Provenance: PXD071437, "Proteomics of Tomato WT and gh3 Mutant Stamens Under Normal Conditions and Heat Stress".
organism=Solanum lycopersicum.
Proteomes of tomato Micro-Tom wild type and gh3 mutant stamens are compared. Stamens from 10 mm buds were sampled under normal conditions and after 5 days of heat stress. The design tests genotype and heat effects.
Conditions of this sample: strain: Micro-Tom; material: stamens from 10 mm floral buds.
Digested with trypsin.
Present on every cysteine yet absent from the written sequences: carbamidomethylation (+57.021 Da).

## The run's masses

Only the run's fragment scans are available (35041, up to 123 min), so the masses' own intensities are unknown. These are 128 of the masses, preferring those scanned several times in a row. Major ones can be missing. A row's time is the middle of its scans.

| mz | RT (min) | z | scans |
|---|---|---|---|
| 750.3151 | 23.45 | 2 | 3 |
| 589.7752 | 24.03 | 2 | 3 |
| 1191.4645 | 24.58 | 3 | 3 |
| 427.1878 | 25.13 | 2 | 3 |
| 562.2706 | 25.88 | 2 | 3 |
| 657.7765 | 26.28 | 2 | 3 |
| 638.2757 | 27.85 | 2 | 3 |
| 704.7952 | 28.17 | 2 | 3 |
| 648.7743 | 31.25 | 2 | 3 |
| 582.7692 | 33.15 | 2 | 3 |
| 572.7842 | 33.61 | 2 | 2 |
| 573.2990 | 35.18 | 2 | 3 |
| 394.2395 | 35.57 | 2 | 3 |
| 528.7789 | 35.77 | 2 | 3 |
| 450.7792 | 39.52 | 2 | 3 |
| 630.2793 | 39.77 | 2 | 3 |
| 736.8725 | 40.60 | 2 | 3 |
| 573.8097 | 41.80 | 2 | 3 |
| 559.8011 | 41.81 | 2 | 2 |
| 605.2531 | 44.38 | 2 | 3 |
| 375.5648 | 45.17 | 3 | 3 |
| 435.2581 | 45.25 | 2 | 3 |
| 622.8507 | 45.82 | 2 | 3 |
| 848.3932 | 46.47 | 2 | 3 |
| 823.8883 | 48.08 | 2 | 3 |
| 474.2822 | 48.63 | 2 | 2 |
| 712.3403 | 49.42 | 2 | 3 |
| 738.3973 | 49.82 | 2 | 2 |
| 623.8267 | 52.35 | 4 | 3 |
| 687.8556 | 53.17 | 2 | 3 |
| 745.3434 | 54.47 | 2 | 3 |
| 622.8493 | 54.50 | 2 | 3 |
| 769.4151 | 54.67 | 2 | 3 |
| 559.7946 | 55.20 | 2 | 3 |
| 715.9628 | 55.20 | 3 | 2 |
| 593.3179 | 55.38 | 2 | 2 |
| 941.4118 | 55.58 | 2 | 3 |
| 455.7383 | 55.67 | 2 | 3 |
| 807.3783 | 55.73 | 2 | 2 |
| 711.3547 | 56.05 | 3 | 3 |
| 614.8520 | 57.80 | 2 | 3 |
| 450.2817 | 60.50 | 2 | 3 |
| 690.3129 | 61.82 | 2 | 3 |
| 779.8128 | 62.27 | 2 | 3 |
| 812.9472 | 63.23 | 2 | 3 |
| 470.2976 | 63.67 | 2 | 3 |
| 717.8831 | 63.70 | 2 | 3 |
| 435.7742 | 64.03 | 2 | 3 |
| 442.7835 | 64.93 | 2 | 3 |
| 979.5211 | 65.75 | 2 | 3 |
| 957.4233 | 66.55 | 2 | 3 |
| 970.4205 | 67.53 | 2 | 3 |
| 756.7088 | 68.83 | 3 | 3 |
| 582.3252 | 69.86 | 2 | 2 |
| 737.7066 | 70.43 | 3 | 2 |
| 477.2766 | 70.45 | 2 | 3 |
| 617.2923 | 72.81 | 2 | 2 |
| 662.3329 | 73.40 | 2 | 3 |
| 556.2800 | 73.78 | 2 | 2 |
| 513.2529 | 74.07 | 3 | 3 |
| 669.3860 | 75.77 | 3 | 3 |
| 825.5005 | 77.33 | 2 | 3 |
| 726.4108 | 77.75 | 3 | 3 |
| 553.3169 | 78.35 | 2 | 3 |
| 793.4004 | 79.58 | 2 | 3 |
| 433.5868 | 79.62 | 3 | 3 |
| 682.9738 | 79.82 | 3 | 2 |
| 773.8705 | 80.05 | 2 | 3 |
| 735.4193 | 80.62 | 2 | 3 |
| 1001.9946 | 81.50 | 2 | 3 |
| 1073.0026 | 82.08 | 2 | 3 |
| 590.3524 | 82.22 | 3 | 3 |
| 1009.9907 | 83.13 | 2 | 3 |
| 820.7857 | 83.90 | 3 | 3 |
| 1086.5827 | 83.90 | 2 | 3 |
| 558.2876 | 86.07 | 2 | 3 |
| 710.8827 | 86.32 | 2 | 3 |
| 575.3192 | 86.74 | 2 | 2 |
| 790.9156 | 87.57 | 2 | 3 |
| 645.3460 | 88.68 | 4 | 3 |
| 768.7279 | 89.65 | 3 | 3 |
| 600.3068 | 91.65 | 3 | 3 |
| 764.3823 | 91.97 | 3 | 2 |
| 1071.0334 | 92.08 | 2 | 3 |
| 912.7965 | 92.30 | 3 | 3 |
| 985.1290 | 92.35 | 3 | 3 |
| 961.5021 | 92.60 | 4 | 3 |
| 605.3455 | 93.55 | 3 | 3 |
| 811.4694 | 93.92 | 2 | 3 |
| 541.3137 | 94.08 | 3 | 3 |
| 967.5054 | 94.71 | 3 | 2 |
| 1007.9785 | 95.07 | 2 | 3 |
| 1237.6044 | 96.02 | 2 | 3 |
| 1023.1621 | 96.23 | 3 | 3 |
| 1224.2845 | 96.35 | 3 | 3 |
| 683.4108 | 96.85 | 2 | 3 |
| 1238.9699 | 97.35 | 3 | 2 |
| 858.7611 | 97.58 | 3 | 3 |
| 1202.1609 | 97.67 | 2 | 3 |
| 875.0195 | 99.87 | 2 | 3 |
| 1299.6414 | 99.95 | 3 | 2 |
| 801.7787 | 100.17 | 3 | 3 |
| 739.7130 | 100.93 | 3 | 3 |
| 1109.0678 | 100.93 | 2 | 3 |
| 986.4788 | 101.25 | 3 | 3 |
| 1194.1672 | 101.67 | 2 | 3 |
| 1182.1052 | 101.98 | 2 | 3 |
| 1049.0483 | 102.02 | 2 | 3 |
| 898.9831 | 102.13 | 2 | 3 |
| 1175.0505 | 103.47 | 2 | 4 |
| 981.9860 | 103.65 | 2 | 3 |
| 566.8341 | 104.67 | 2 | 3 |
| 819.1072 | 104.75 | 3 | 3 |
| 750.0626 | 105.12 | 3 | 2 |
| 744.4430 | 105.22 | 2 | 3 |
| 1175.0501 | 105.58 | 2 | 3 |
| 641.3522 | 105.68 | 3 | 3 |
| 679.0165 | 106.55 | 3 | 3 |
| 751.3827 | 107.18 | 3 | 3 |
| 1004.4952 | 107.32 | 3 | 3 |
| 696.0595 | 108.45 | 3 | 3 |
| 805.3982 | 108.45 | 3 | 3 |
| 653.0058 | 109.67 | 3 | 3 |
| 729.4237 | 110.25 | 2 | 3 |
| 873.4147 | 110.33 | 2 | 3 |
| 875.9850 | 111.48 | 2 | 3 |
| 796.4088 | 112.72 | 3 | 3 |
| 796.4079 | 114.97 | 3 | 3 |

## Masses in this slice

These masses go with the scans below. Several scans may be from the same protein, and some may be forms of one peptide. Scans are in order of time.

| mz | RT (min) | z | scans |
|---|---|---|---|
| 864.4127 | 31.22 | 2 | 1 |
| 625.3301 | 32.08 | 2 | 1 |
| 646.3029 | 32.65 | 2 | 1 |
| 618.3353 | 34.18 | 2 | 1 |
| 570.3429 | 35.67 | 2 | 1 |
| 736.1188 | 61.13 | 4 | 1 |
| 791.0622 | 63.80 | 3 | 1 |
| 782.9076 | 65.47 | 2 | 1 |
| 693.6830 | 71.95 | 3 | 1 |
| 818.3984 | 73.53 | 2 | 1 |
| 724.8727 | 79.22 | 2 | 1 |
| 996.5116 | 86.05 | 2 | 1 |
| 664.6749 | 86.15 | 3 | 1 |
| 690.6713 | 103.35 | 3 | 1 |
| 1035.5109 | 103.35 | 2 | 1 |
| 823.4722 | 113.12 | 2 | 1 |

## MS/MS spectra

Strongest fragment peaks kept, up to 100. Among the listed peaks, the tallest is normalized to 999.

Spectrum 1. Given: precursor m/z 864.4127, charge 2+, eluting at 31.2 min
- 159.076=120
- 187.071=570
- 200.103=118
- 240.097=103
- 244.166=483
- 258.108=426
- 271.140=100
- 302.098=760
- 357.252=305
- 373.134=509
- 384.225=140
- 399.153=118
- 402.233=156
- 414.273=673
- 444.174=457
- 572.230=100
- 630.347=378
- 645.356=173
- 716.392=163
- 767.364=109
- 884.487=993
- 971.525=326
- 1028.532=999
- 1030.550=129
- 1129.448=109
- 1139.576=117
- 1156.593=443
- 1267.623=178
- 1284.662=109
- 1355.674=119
First choice: DADAAQQGSPAAGSVGTPK, probability 0.99
Protein: Clathrin light chain (A0A3Q7HCQ3)
Fragment ions:
159.08 → a_2
187.07 → b_2
200.10 → int(AQ)
244.17 → y_2
258.11 → int(ADA)
271.14 → int(AAQ)
302.10 → b_3
373.13 → b_4
384.23 → y_4-H2O
402.23 → y_4
444.17 → b_5
572.23 → b_6
645.36 → y_7
716.39 → y_8
884.49 → y_10
971.53 → y_11
1028.53 → y_12
1139.58 → y_13-NH3
1156.59 → y_13
1267.62 → y_14-NH3
1284.66 → y_14
1355.67 → y_15

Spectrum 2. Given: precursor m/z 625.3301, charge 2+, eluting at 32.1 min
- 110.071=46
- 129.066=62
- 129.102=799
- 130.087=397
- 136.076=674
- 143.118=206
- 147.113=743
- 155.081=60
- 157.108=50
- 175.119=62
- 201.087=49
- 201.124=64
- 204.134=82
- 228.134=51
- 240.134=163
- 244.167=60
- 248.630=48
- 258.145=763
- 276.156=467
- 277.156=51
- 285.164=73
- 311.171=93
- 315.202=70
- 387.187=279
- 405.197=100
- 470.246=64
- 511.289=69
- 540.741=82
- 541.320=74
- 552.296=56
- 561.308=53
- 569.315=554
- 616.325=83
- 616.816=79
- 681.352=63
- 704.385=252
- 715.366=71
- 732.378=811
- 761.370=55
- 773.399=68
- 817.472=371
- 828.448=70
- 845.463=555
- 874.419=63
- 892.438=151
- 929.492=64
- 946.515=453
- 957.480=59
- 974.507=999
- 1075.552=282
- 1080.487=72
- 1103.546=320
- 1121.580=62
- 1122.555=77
First choice: RQNAVYLEEK, probability 0.99
Protein: Clathrin light chain (A0A3Q7HCQ3)
Fragment ions:
129.10 → y_1-H2O
130.09 → y_1-NH3
136.08 → immonium Y
147.11 → y_1
258.15 → y_2-H2O
276.16 → y_2
277.16 → int(YL)
285.16 → b_2
387.19 → y_3-H2O
405.20 → y_3
470.25 → b_4
541.32 → a_5
569.32 → b_5
616.33 → p-H2O 2+
616.82 → p-NH3 2+
681.35 → y_5
704.39 → a_6
732.38 → b_6
817.47 → a_7
845.46 → b_7
946.52 → a_8
957.48 → b_8-NH3
974.51 → b_8
1075.55 → y_9-H2O
1103.55 → b_9

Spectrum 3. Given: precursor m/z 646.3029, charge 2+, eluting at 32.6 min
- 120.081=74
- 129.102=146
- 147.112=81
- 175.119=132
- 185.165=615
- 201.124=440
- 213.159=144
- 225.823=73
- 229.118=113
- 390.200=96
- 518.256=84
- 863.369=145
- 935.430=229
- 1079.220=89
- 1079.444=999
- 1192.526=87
First choice: VISETEDDVER, probability 0.99
Protein: A-kinase anchor protein 17A (A0A3Q7G8M2)
Fragment ions:
175.12 → y_1
185.17 → a_2
201.12 → int(IS)
213.16 → b_2
229.12 → int(VE)
518.26 → y_4
863.37 → y_7
1079.44 → y_9
1192.53 → y_10

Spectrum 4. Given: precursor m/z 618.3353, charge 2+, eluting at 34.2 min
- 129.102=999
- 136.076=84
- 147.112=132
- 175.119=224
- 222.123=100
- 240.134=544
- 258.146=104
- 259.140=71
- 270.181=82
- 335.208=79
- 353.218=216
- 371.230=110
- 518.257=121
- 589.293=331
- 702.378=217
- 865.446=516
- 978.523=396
First choice: EKLYLANQEK, probability 0.99
Protein: Clathrin light chain (A0A3Q7HCQ3)
Fragment ions:
129.10 → y_1-H2O
136.08 → immonium Y
147.11 → y_1
240.13 → b_2-H2O
258.15 → b_2
353.22 → b_3-H2O
371.23 → b_3
518.26 → y_4
589.29 → y_5
702.38 → y_6
865.45 → y_7
978.52 → y_8

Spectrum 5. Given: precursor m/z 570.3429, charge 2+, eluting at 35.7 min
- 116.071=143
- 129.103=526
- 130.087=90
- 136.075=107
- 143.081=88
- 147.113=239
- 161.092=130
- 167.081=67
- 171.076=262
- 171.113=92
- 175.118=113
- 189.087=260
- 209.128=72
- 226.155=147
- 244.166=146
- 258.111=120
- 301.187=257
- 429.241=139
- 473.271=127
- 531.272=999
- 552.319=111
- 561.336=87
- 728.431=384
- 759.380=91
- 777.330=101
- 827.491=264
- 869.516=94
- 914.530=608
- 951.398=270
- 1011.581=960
First choice: KPSVSVIQGPK, probability 0.99
Protein: Clathrin light chain (A0A3Q7HCQ3)
Fragment ions:
129.10 → y_1-H2O
130.09 → y_1-NH3
147.11 → y_1
209.13 → b_2-NH3
226.16 → b_2
244.17 → y_2
301.19 → y_3
429.24 → y_4
561.34 → p-H2O 2+
728.43 → y_7
827.49 → y_8
914.53 → y_9
1011.58 → y_10

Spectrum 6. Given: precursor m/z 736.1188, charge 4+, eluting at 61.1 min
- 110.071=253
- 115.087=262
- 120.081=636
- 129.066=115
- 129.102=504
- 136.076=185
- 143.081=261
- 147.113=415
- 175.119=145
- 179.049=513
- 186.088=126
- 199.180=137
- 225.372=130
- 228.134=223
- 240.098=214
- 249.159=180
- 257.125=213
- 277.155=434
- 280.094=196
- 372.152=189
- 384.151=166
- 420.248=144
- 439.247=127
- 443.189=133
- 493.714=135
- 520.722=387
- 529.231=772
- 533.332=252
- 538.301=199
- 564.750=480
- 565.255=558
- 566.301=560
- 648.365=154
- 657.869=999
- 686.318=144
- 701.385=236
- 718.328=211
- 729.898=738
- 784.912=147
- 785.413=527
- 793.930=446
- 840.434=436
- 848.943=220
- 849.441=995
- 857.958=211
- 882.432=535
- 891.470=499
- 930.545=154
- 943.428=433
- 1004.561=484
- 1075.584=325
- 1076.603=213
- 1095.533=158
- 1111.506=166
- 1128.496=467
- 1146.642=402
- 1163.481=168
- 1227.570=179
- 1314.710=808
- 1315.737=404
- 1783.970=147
First choice: AANDAKNEENAVQQGSPAAAIDKDISSVK, probability 0.99
Protein: Clathrin light chain (A0A3Q7HCQ3)
Fragment ions:
115.09 → a_2
129.10 → y_1-H2O
143.08 → b_2
147.11 → y_1
186.09 → int(AN)
228.13 → int(VQ)
240.10 → b_3-NH3
257.13 → b_3
372.15 → b_4
420.25 → y_4
443.19 → b_5
520.72 → b_10-NH3 2+
529.23 → b_10 2+
533.33 → y_5
538.30 → y_10 2+
564.75 → b_11 2+
565.26 → b_11 2+ iso1
648.37 → y_6
657.87 → y_13 2+
701.39 → y_14 2+
729.90 → y_15 2+
784.91 → y_16-H2O 2+
785.41 → y_16-NH3 2+
793.93 → y_16 2+
848.94 → y_17-H2O 2+
849.44 → y_17-NH3 2+
857.96 → y_17 2+
891.47 → y_8
943.43 → b_9
1004.56 → y_9
1075.58 → y_10
1128.50 → b_11
1146.64 → y_11
1227.57 → b_12
1314.71 → y_13

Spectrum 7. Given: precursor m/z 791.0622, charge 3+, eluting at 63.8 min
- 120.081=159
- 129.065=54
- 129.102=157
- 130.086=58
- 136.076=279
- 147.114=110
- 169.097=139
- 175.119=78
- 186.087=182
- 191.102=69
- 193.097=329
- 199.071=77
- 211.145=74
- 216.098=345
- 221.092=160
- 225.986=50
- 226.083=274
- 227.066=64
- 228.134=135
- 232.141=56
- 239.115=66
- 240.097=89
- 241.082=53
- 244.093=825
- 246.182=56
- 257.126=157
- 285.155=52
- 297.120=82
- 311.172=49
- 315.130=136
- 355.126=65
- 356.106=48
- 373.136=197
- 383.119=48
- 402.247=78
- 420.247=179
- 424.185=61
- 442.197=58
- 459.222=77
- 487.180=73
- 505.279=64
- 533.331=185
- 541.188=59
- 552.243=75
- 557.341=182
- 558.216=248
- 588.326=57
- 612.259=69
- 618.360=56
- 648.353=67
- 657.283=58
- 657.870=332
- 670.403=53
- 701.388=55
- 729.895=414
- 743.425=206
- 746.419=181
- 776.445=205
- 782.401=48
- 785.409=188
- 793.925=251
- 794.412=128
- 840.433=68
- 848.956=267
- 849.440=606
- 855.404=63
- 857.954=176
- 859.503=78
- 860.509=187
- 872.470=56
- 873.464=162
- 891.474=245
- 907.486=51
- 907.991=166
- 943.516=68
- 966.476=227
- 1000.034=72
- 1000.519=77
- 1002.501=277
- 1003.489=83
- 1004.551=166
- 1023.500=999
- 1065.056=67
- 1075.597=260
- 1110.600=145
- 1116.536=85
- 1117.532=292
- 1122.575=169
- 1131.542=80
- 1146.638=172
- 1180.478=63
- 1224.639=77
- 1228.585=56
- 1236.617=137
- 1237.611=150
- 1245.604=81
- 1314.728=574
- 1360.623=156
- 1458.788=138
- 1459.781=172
Compared with scan 6, the neutral mass is about 570.28 Da lighter. Shared peaks include scan 6's y_10, y_11, y_13, y_13 2+, y_14 2+, y_15 2+, y_16 2+ and y_17 2+. Moved by the same mass: that scan's b_11 to 558.22 (b_5 here), b_12 to 657.28 (b_6 here).
First choice: NEENAVQQGSPAAAIDKDISSVK, probability 0.99
Protein: Clathrin light chain (A0A3Q7HCQ3)
Fragment ions:
129.10 → y_1-H2O
130.09 → y_1-NH3
147.11 → y_1
169.10 → int(PA)
186.09 → int(NA)
216.10 → a_2
226.08 → b_2-H2O
227.07 → b_2-NH3
228.13 → int(VQ)
244.09 → b_2
246.18 → y_2
257.13 → int(QQ)
285.16 → int(NAV)
297.12 → int(ENA-H2O)
311.17 → int(PAAA)
315.13 → int(ENA)
355.13 → b_3-H2O
356.11 → b_3-NH3
373.14 → b_3
420.25 → y_4
487.18 → b_4
533.33 → y_5
541.19 → b_5-NH3
558.22 → b_5
648.35 → y_6
657.28 → b_6
657.87 → y_13 2+
701.39 → y_14 2+
729.90 → y_15 2+
776.45 → y_7
785.41 → y_16-NH3 2+
793.93 → y_16 2+
848.96 → y_17-H2O 2+
849.44 → y_17-NH3 2+
857.95 → y_17 2+
873.46 → y_8-H2O
891.47 → y_8
907.49 → y_18 2+
1000.03 → y_20 2+
1075.60 → y_10
1146.64 → y_11
1314.73 → y_13
1458.79 → y_15
1459.78 → y_15 iso1

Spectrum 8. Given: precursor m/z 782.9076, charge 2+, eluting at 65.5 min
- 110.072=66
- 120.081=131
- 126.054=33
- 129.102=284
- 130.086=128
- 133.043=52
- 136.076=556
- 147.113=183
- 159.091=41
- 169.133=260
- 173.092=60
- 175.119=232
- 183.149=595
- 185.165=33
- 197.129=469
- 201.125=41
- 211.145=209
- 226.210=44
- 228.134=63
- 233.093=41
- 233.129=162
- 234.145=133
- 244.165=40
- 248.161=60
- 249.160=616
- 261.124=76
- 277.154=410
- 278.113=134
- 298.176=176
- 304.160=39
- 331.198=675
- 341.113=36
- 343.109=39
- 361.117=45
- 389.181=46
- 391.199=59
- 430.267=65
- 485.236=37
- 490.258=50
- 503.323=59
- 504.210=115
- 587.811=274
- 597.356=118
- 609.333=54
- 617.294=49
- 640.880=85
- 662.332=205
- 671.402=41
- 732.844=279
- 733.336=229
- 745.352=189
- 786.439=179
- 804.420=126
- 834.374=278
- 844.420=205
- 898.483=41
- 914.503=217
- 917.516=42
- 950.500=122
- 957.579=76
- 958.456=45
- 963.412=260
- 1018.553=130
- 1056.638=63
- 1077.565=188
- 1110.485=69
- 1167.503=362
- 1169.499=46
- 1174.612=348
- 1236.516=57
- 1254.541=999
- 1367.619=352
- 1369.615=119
First choice: LYNPYQDLQVPSK, probability 0.99
Protein: Uncharacterized protein (LOC101261307, A0A3Q7FVX5)
Fragment ions:
129.10 → y_1-H2O
130.09 → y_1-NH3
136.08 → immonium Y
147.11 → y_1
234.15 → y_2
249.16 → a_2
277.15 → b_2
331.20 → y_3
389.18 → int(PYQ)
391.20 → b_3
430.27 → y_4
485.24 → int(QDLQ)
504.21 → int(PYQD)
587.81 → y_10 2+
617.29 → int(PYQDL)
671.40 → y_6
745.35 → int(PYQDLQ)
786.44 → y_7
914.50 → y_8
1077.57 → y_9
1174.61 → y_10
Further peaks fit a co-eluting peptide: TALSHVNNLIVGVTK/2 at m/z 783.45, with b_2 173.09, y_2 248.16, y_5 503.32, b_6 609.33, y_9 957.58, y_10 1056.64

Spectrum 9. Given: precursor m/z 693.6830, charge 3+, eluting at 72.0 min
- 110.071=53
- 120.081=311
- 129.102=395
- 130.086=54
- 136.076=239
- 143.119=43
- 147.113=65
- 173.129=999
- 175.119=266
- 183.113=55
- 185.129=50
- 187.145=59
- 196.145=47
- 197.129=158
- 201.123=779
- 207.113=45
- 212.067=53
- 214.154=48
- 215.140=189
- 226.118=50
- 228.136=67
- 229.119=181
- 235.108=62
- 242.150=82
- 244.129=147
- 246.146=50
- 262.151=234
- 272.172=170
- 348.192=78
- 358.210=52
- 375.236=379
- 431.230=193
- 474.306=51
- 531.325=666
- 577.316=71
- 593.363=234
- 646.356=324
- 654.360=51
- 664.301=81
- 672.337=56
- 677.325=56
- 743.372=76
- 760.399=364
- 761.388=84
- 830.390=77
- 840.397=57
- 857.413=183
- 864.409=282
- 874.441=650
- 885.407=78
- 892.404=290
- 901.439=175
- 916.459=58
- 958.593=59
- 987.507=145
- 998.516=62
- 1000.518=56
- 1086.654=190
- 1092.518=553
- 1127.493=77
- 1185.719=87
First choice: SIDKGFTDLDLNNDGVLSR, probability 0.99
Protein: EF-hand domain-containing protein (A0A3Q7F0I5)
Fragment ions:
120.08 → immonium F
173.13 → a_2
175.12 → y_1
183.11 → b_2-H2O
201.12 → b_2
228.14 → int(LN)
229.12 → int(ID)
244.13 → int(DK)
262.15 → y_2
358.21 → y_3-NH3
375.24 → y_3
474.31 → y_4
531.33 → y_5
646.36 → y_6
743.37 → y_7-NH3
760.40 → y_7
857.41 → y_8-NH3
864.41 → b_8
874.44 → y_8
1092.52 → b_10

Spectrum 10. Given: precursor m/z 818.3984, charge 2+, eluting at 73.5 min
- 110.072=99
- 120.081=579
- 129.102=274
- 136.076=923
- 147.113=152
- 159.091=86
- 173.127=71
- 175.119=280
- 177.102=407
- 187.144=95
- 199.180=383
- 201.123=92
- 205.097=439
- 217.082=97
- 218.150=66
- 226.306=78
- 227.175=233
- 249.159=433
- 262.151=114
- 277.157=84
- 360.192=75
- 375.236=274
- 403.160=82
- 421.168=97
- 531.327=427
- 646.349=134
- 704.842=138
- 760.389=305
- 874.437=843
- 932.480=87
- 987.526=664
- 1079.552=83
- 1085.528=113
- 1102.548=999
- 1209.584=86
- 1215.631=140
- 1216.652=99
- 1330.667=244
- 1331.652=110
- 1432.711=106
Relative to scan 9, this peptide measures about 443.24 Da lighter. The peaks in common include that scan's y_1, y_2, y_3, y_5, y_6, y_7 and y_8. Moved by the same mass: scan 9's b_8 to 421.17 (b_4 here).
First choice: GFTDLDLNNDGVLSR, probability 0.99
Protein: EF-hand domain-containing protein (A0A3Q7F0I5)
Fragment ions:
120.08 → immonium F
173.13 → int(LS-CO)
175.12 → y_1
177.10 → a_2
201.12 → int(LS)
205.10 → b_2
217.08 → int(TD)
262.15 → y_2
375.24 → y_3
403.16 → b_4-H2O
421.17 → b_4
531.33 → y_5
646.35 → y_6
760.39 → y_7
874.44 → y_8
987.53 → y_9
1085.53 → y_10-NH3
1102.55 → y_10
1215.63 → y_11
1330.67 → y_12

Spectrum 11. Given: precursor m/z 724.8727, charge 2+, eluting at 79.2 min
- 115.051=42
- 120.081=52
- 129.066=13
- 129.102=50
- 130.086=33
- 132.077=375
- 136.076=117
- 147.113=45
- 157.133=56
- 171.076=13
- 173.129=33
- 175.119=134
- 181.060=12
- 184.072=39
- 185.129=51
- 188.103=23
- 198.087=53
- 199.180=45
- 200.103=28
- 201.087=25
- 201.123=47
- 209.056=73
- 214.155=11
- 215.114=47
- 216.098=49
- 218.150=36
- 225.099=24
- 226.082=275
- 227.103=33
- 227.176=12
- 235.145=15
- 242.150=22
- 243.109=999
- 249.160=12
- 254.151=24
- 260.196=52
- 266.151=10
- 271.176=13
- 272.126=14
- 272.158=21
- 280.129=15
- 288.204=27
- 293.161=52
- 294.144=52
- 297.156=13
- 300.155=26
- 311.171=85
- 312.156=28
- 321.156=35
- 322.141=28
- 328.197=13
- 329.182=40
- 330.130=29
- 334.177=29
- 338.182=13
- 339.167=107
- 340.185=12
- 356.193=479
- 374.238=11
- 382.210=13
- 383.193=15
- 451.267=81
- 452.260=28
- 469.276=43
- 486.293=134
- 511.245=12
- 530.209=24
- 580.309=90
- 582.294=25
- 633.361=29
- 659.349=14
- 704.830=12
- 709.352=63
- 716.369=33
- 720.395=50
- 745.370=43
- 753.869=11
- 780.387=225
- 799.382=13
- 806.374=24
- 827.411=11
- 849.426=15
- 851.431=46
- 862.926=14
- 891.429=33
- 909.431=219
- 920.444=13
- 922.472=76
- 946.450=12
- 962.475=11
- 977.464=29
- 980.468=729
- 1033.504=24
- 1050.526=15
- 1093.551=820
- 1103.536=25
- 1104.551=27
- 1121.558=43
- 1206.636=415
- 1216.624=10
First choice: NQIIAEAEEYIR, probability 0.99
Protein: Clathrin light chain (A0A3Q7HCQ3)
Fragment ions:
136.08 → immonium Y
157.13 → int(IA-CO)
175.12 → y_1
185.13 → int(IA)
199.18 → int(II-CO)
201.09 → int(AE)
214.16 → int(QI-CO)
215.11 → a_2
225.10 → b_2-H2O
226.08 → b_2-NH3
227.18 → int(II)
242.15 → int(QI)
243.11 → b_2
271.18 → y_2-NH3
272.13 → int(AEA)
288.20 → y_2
328.20 → a_3
330.13 → int(EAE)
338.18 → b_3-H2O
339.17 → b_3-NH3
356.19 → b_3
451.27 → y_3
469.28 → b_4
580.31 → y_4
709.35 → y_5
780.39 → y_6
851.43 → b_8-H2O
909.43 → y_7
980.47 → y_8
1093.55 → y_9
1206.64 → y_10

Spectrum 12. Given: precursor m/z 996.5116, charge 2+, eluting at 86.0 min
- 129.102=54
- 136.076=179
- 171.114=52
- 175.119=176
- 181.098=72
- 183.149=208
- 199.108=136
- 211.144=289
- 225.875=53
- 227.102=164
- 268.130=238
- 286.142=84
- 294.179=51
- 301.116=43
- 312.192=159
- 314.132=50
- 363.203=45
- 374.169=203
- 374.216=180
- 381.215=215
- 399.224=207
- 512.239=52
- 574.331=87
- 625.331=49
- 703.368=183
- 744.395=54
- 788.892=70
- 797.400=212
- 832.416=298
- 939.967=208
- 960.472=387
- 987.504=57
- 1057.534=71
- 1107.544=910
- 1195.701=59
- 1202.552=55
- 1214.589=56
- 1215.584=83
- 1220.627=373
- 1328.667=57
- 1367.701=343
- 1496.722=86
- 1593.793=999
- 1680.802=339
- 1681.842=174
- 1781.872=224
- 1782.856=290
First choice: LPTSPEFLFQEESIAQR, probability 0.99
Protein: Uncharacterized protein (LOC101261307, A0A3Q7FVX5)
Fragment ions:
171.11 → int(PT-CO)
175.12 → y_1
181.10 → int(PT-H2O)
183.15 → a_2
199.11 → int(PT)
211.14 → b_2
227.10 → int(PE)
268.13 → int(PTS-H2O)
286.14 → int(PTS)
294.18 → b_3-H2O
312.19 → b_3
314.13 → int(SPE)
374.17 → int(PEF)
374.22 → y_3
381.22 → b_4-H2O
399.22 → b_4
512.24 → int(PTSPE)
574.33 → y_5
703.37 → y_6
788.89 → y_13-NH3 2+
797.40 → y_13 2+
832.42 → y_7
939.97 → y_16 2+
960.47 → y_8
987.50 → p-H2O 2+
1107.54 → y_9
1220.63 → y_10
1367.70 → y_11
1593.79 → y_13
1781.87 → y_15

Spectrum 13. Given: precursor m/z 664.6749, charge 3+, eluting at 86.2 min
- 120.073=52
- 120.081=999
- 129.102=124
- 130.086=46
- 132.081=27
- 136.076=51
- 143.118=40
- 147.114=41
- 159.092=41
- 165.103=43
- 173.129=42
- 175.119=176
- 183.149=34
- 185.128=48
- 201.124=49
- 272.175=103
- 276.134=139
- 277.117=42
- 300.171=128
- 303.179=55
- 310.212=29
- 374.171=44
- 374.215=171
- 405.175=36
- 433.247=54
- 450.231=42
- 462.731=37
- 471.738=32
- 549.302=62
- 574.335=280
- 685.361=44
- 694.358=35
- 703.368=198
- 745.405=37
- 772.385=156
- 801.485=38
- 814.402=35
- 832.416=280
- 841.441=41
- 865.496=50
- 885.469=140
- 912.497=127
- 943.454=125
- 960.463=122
Same neutral mass as scan 12, at another charge and at about the same time. The peaks in common include that scan's y_1, y_3, y_5, y_6, y_7 and y_8.
First choice: LPTSPEFLFQEESIAQR, probability 0.99
Protein: Uncharacterized protein (LOC101261307, A0A3Q7FVX5)
Fragment ions:
120.08 → immonium F
173.13 → int(SI-CO)
175.12 → y_1
183.15 → a_2
185.13 → int(IA)
201.12 → int(SI)
276.13 → int(FQ)
277.12 → int(EF)
303.18 → y_2
374.17 → int(PEF)
374.22 → y_3
405.18 → int(FQE)
471.74 → y_8-H2O 2+
574.34 → y_5
685.36 → y_6-H2O
703.37 → y_6
772.39 → b_7
814.40 → y_7-H2O
832.42 → y_7
885.47 → b_8
943.45 → y_8-NH3
960.46 → y_8

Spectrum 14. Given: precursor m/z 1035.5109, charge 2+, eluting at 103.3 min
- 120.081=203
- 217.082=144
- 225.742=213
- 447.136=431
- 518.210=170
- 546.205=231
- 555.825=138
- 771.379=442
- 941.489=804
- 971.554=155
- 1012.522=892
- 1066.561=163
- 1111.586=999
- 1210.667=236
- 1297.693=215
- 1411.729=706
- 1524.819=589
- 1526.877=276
First choice: DTDDVINSVVAGLGTGAFYR, probability 0.99
Protein: Uncharacterized protein (LOC101261307, A0A3Q7FVX5)
Fragment ions:
120.08 → immonium F
217.08 → b_2
447.14 → b_4
518.21 → a_5
546.21 → b_5
771.38 → y_7
941.49 → y_9
1012.52 → y_10
1111.59 → y_11
1210.67 → y_12
1297.69 → y_13
1411.73 → y_14
1524.82 → y_15

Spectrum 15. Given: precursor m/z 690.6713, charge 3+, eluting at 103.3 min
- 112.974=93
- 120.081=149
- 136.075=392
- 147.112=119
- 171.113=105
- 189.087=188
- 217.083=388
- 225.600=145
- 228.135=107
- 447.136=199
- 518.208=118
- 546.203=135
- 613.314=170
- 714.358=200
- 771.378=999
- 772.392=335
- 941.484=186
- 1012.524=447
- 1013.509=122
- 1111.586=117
Same neutral mass as scan 14, at another charge and at about the same time. The peaks in common include scan 14's b_2, b_4, b_5, y_7, y_9, y_10 and y_11.
First choice: DTDDVINSVVAGLGTGAFYR, probability 0.90
Protein: Uncharacterized protein (LOC101261307, A0A3Q7FVX5)
Fragment ions:
120.08 → immonium F
136.08 → immonium Y
171.11 → int(VA)
189.09 → a_2
217.08 → b_2
228.14 → int(IN)
447.14 → b_4
518.21 → a_5
546.20 → b_5
613.31 → y_5
714.36 → y_6
771.38 → y_7
941.48 → y_9
1012.52 → y_10
1111.59 → y_11

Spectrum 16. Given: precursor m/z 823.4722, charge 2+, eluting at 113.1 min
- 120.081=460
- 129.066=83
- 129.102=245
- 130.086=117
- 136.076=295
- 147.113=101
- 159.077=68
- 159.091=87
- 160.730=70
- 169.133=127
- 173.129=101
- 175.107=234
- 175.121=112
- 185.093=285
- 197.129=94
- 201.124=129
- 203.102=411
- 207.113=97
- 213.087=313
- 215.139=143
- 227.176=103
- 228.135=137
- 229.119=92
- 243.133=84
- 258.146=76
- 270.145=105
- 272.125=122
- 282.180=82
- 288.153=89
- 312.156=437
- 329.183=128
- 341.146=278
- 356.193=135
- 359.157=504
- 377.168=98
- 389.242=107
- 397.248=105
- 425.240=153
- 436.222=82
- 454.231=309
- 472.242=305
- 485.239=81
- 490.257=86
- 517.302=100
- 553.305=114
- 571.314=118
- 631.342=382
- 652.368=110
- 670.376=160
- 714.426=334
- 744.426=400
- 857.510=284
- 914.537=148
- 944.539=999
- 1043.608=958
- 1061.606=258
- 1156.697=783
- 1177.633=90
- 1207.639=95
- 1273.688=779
First choice: TTSSILVSLINQLEK, probability 0.99
Protein: Vta1/callose synthase N-terminal domain-containing protein (LOC101264233, A0A3Q7HFL8)
Fragment ions:
129.10 → y_1-H2O
130.09 → y_1-NH3
147.11 → y_1
173.13 → int(SI-CO)
175.11 → a_2
185.09 → b_2-H2O
201.12 → int(SI)
203.10 → b_2
215.14 → int(LE-CO)
227.18 → int(IL)
228.14 → int(IN)
243.13 → int(LE)
258.15 → y_2-H2O
272.13 → b_3-H2O
356.19 → int(INQ)
359.16 → b_4-H2O
377.17 → b_4
389.24 → y_3
472.24 → b_5-H2O
485.24 → int(NQLE)
490.26 → b_5
517.30 → y_4
631.34 → y_5
744.43 → y_6
857.51 → y_7
944.54 → y_8
1043.61 → y_9
1156.70 → y_10

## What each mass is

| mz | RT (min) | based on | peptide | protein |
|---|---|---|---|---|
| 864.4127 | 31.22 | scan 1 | DADAAQQGSPAAGSVGTPK | Clathrin light chain (A0A3Q7HCQ3) |
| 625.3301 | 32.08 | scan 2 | RQNAVYLEEK | Clathrin light chain (A0A3Q7HCQ3) |
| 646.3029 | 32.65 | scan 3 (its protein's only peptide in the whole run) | VISETEDDVER | A-kinase anchor protein 17A (A0A3Q7G8M2) (rests on one peptide) |
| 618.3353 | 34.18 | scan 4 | EKLYLANQEK | Clathrin light chain (A0A3Q7HCQ3) |
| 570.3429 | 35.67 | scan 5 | KPSVSVIQGPK | Clathrin light chain (A0A3Q7HCQ3) |
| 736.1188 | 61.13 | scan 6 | AANDAKNEENAVQQGSPAAAIDKDISSVK | Clathrin light chain (A0A3Q7HCQ3) |
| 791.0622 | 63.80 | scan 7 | NEENAVQQGSPAAAIDKDISSVK | Clathrin light chain (A0A3Q7HCQ3) |
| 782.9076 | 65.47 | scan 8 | LYNPYQDLQVPSK | Uncharacterized protein (A0A3Q7FVX5) |
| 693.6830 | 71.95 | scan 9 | SIDKGFTDLDLNNDGVLSR | EF-hand domain-containing protein (A0A3Q7F0I5) |
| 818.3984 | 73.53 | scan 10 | GFTDLDLNNDGVLSR | EF-hand domain-containing protein (A0A3Q7F0I5) |
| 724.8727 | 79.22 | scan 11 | NQIIAEAEEYIR | Clathrin light chain (A0A3Q7HCQ3) |
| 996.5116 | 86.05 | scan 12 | LPTSPEFLFQEESIAQR | Uncharacterized protein (A0A3Q7FVX5) |
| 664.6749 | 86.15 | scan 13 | LPTSPEFLFQEESIAQR | Uncharacterized protein (A0A3Q7FVX5) |
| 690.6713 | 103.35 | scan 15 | DTDDVINSVVAGLGTGAFYR | Uncharacterized protein (A0A3Q7FVX5) |
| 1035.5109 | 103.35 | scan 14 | DTDDVINSVVAGLGTGAFYR | Uncharacterized protein (A0A3Q7FVX5) |
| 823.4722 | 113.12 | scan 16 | TTSSILVSLINQLEK | Vta1/callose synthase N-terminal domain-containing protein (A0A3Q7HFL8) |

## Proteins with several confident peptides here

- Scans 1, 2, 4, 5, 6, 7 and 11: 7 peptides of Clathrin light chain (A0A3Q7HCQ3). These scans cover residues 163-172, 181-192, 213-222, 258-268 and 360-407 of its 431 residues.
- Scans 8, 12, 13, 14 and 15: 3 peptides of Uncharacterized protein (LOC101261307, A0A3Q7FVX5). These scans cover residues 22-34, 39-55 and 136-155 of its 190 residues.
- Scans 9 and 10: 2 peptides of EF-hand domain-containing protein (A0A3Q7F0I5). These scans cover residues 24-42 of its 139 residues.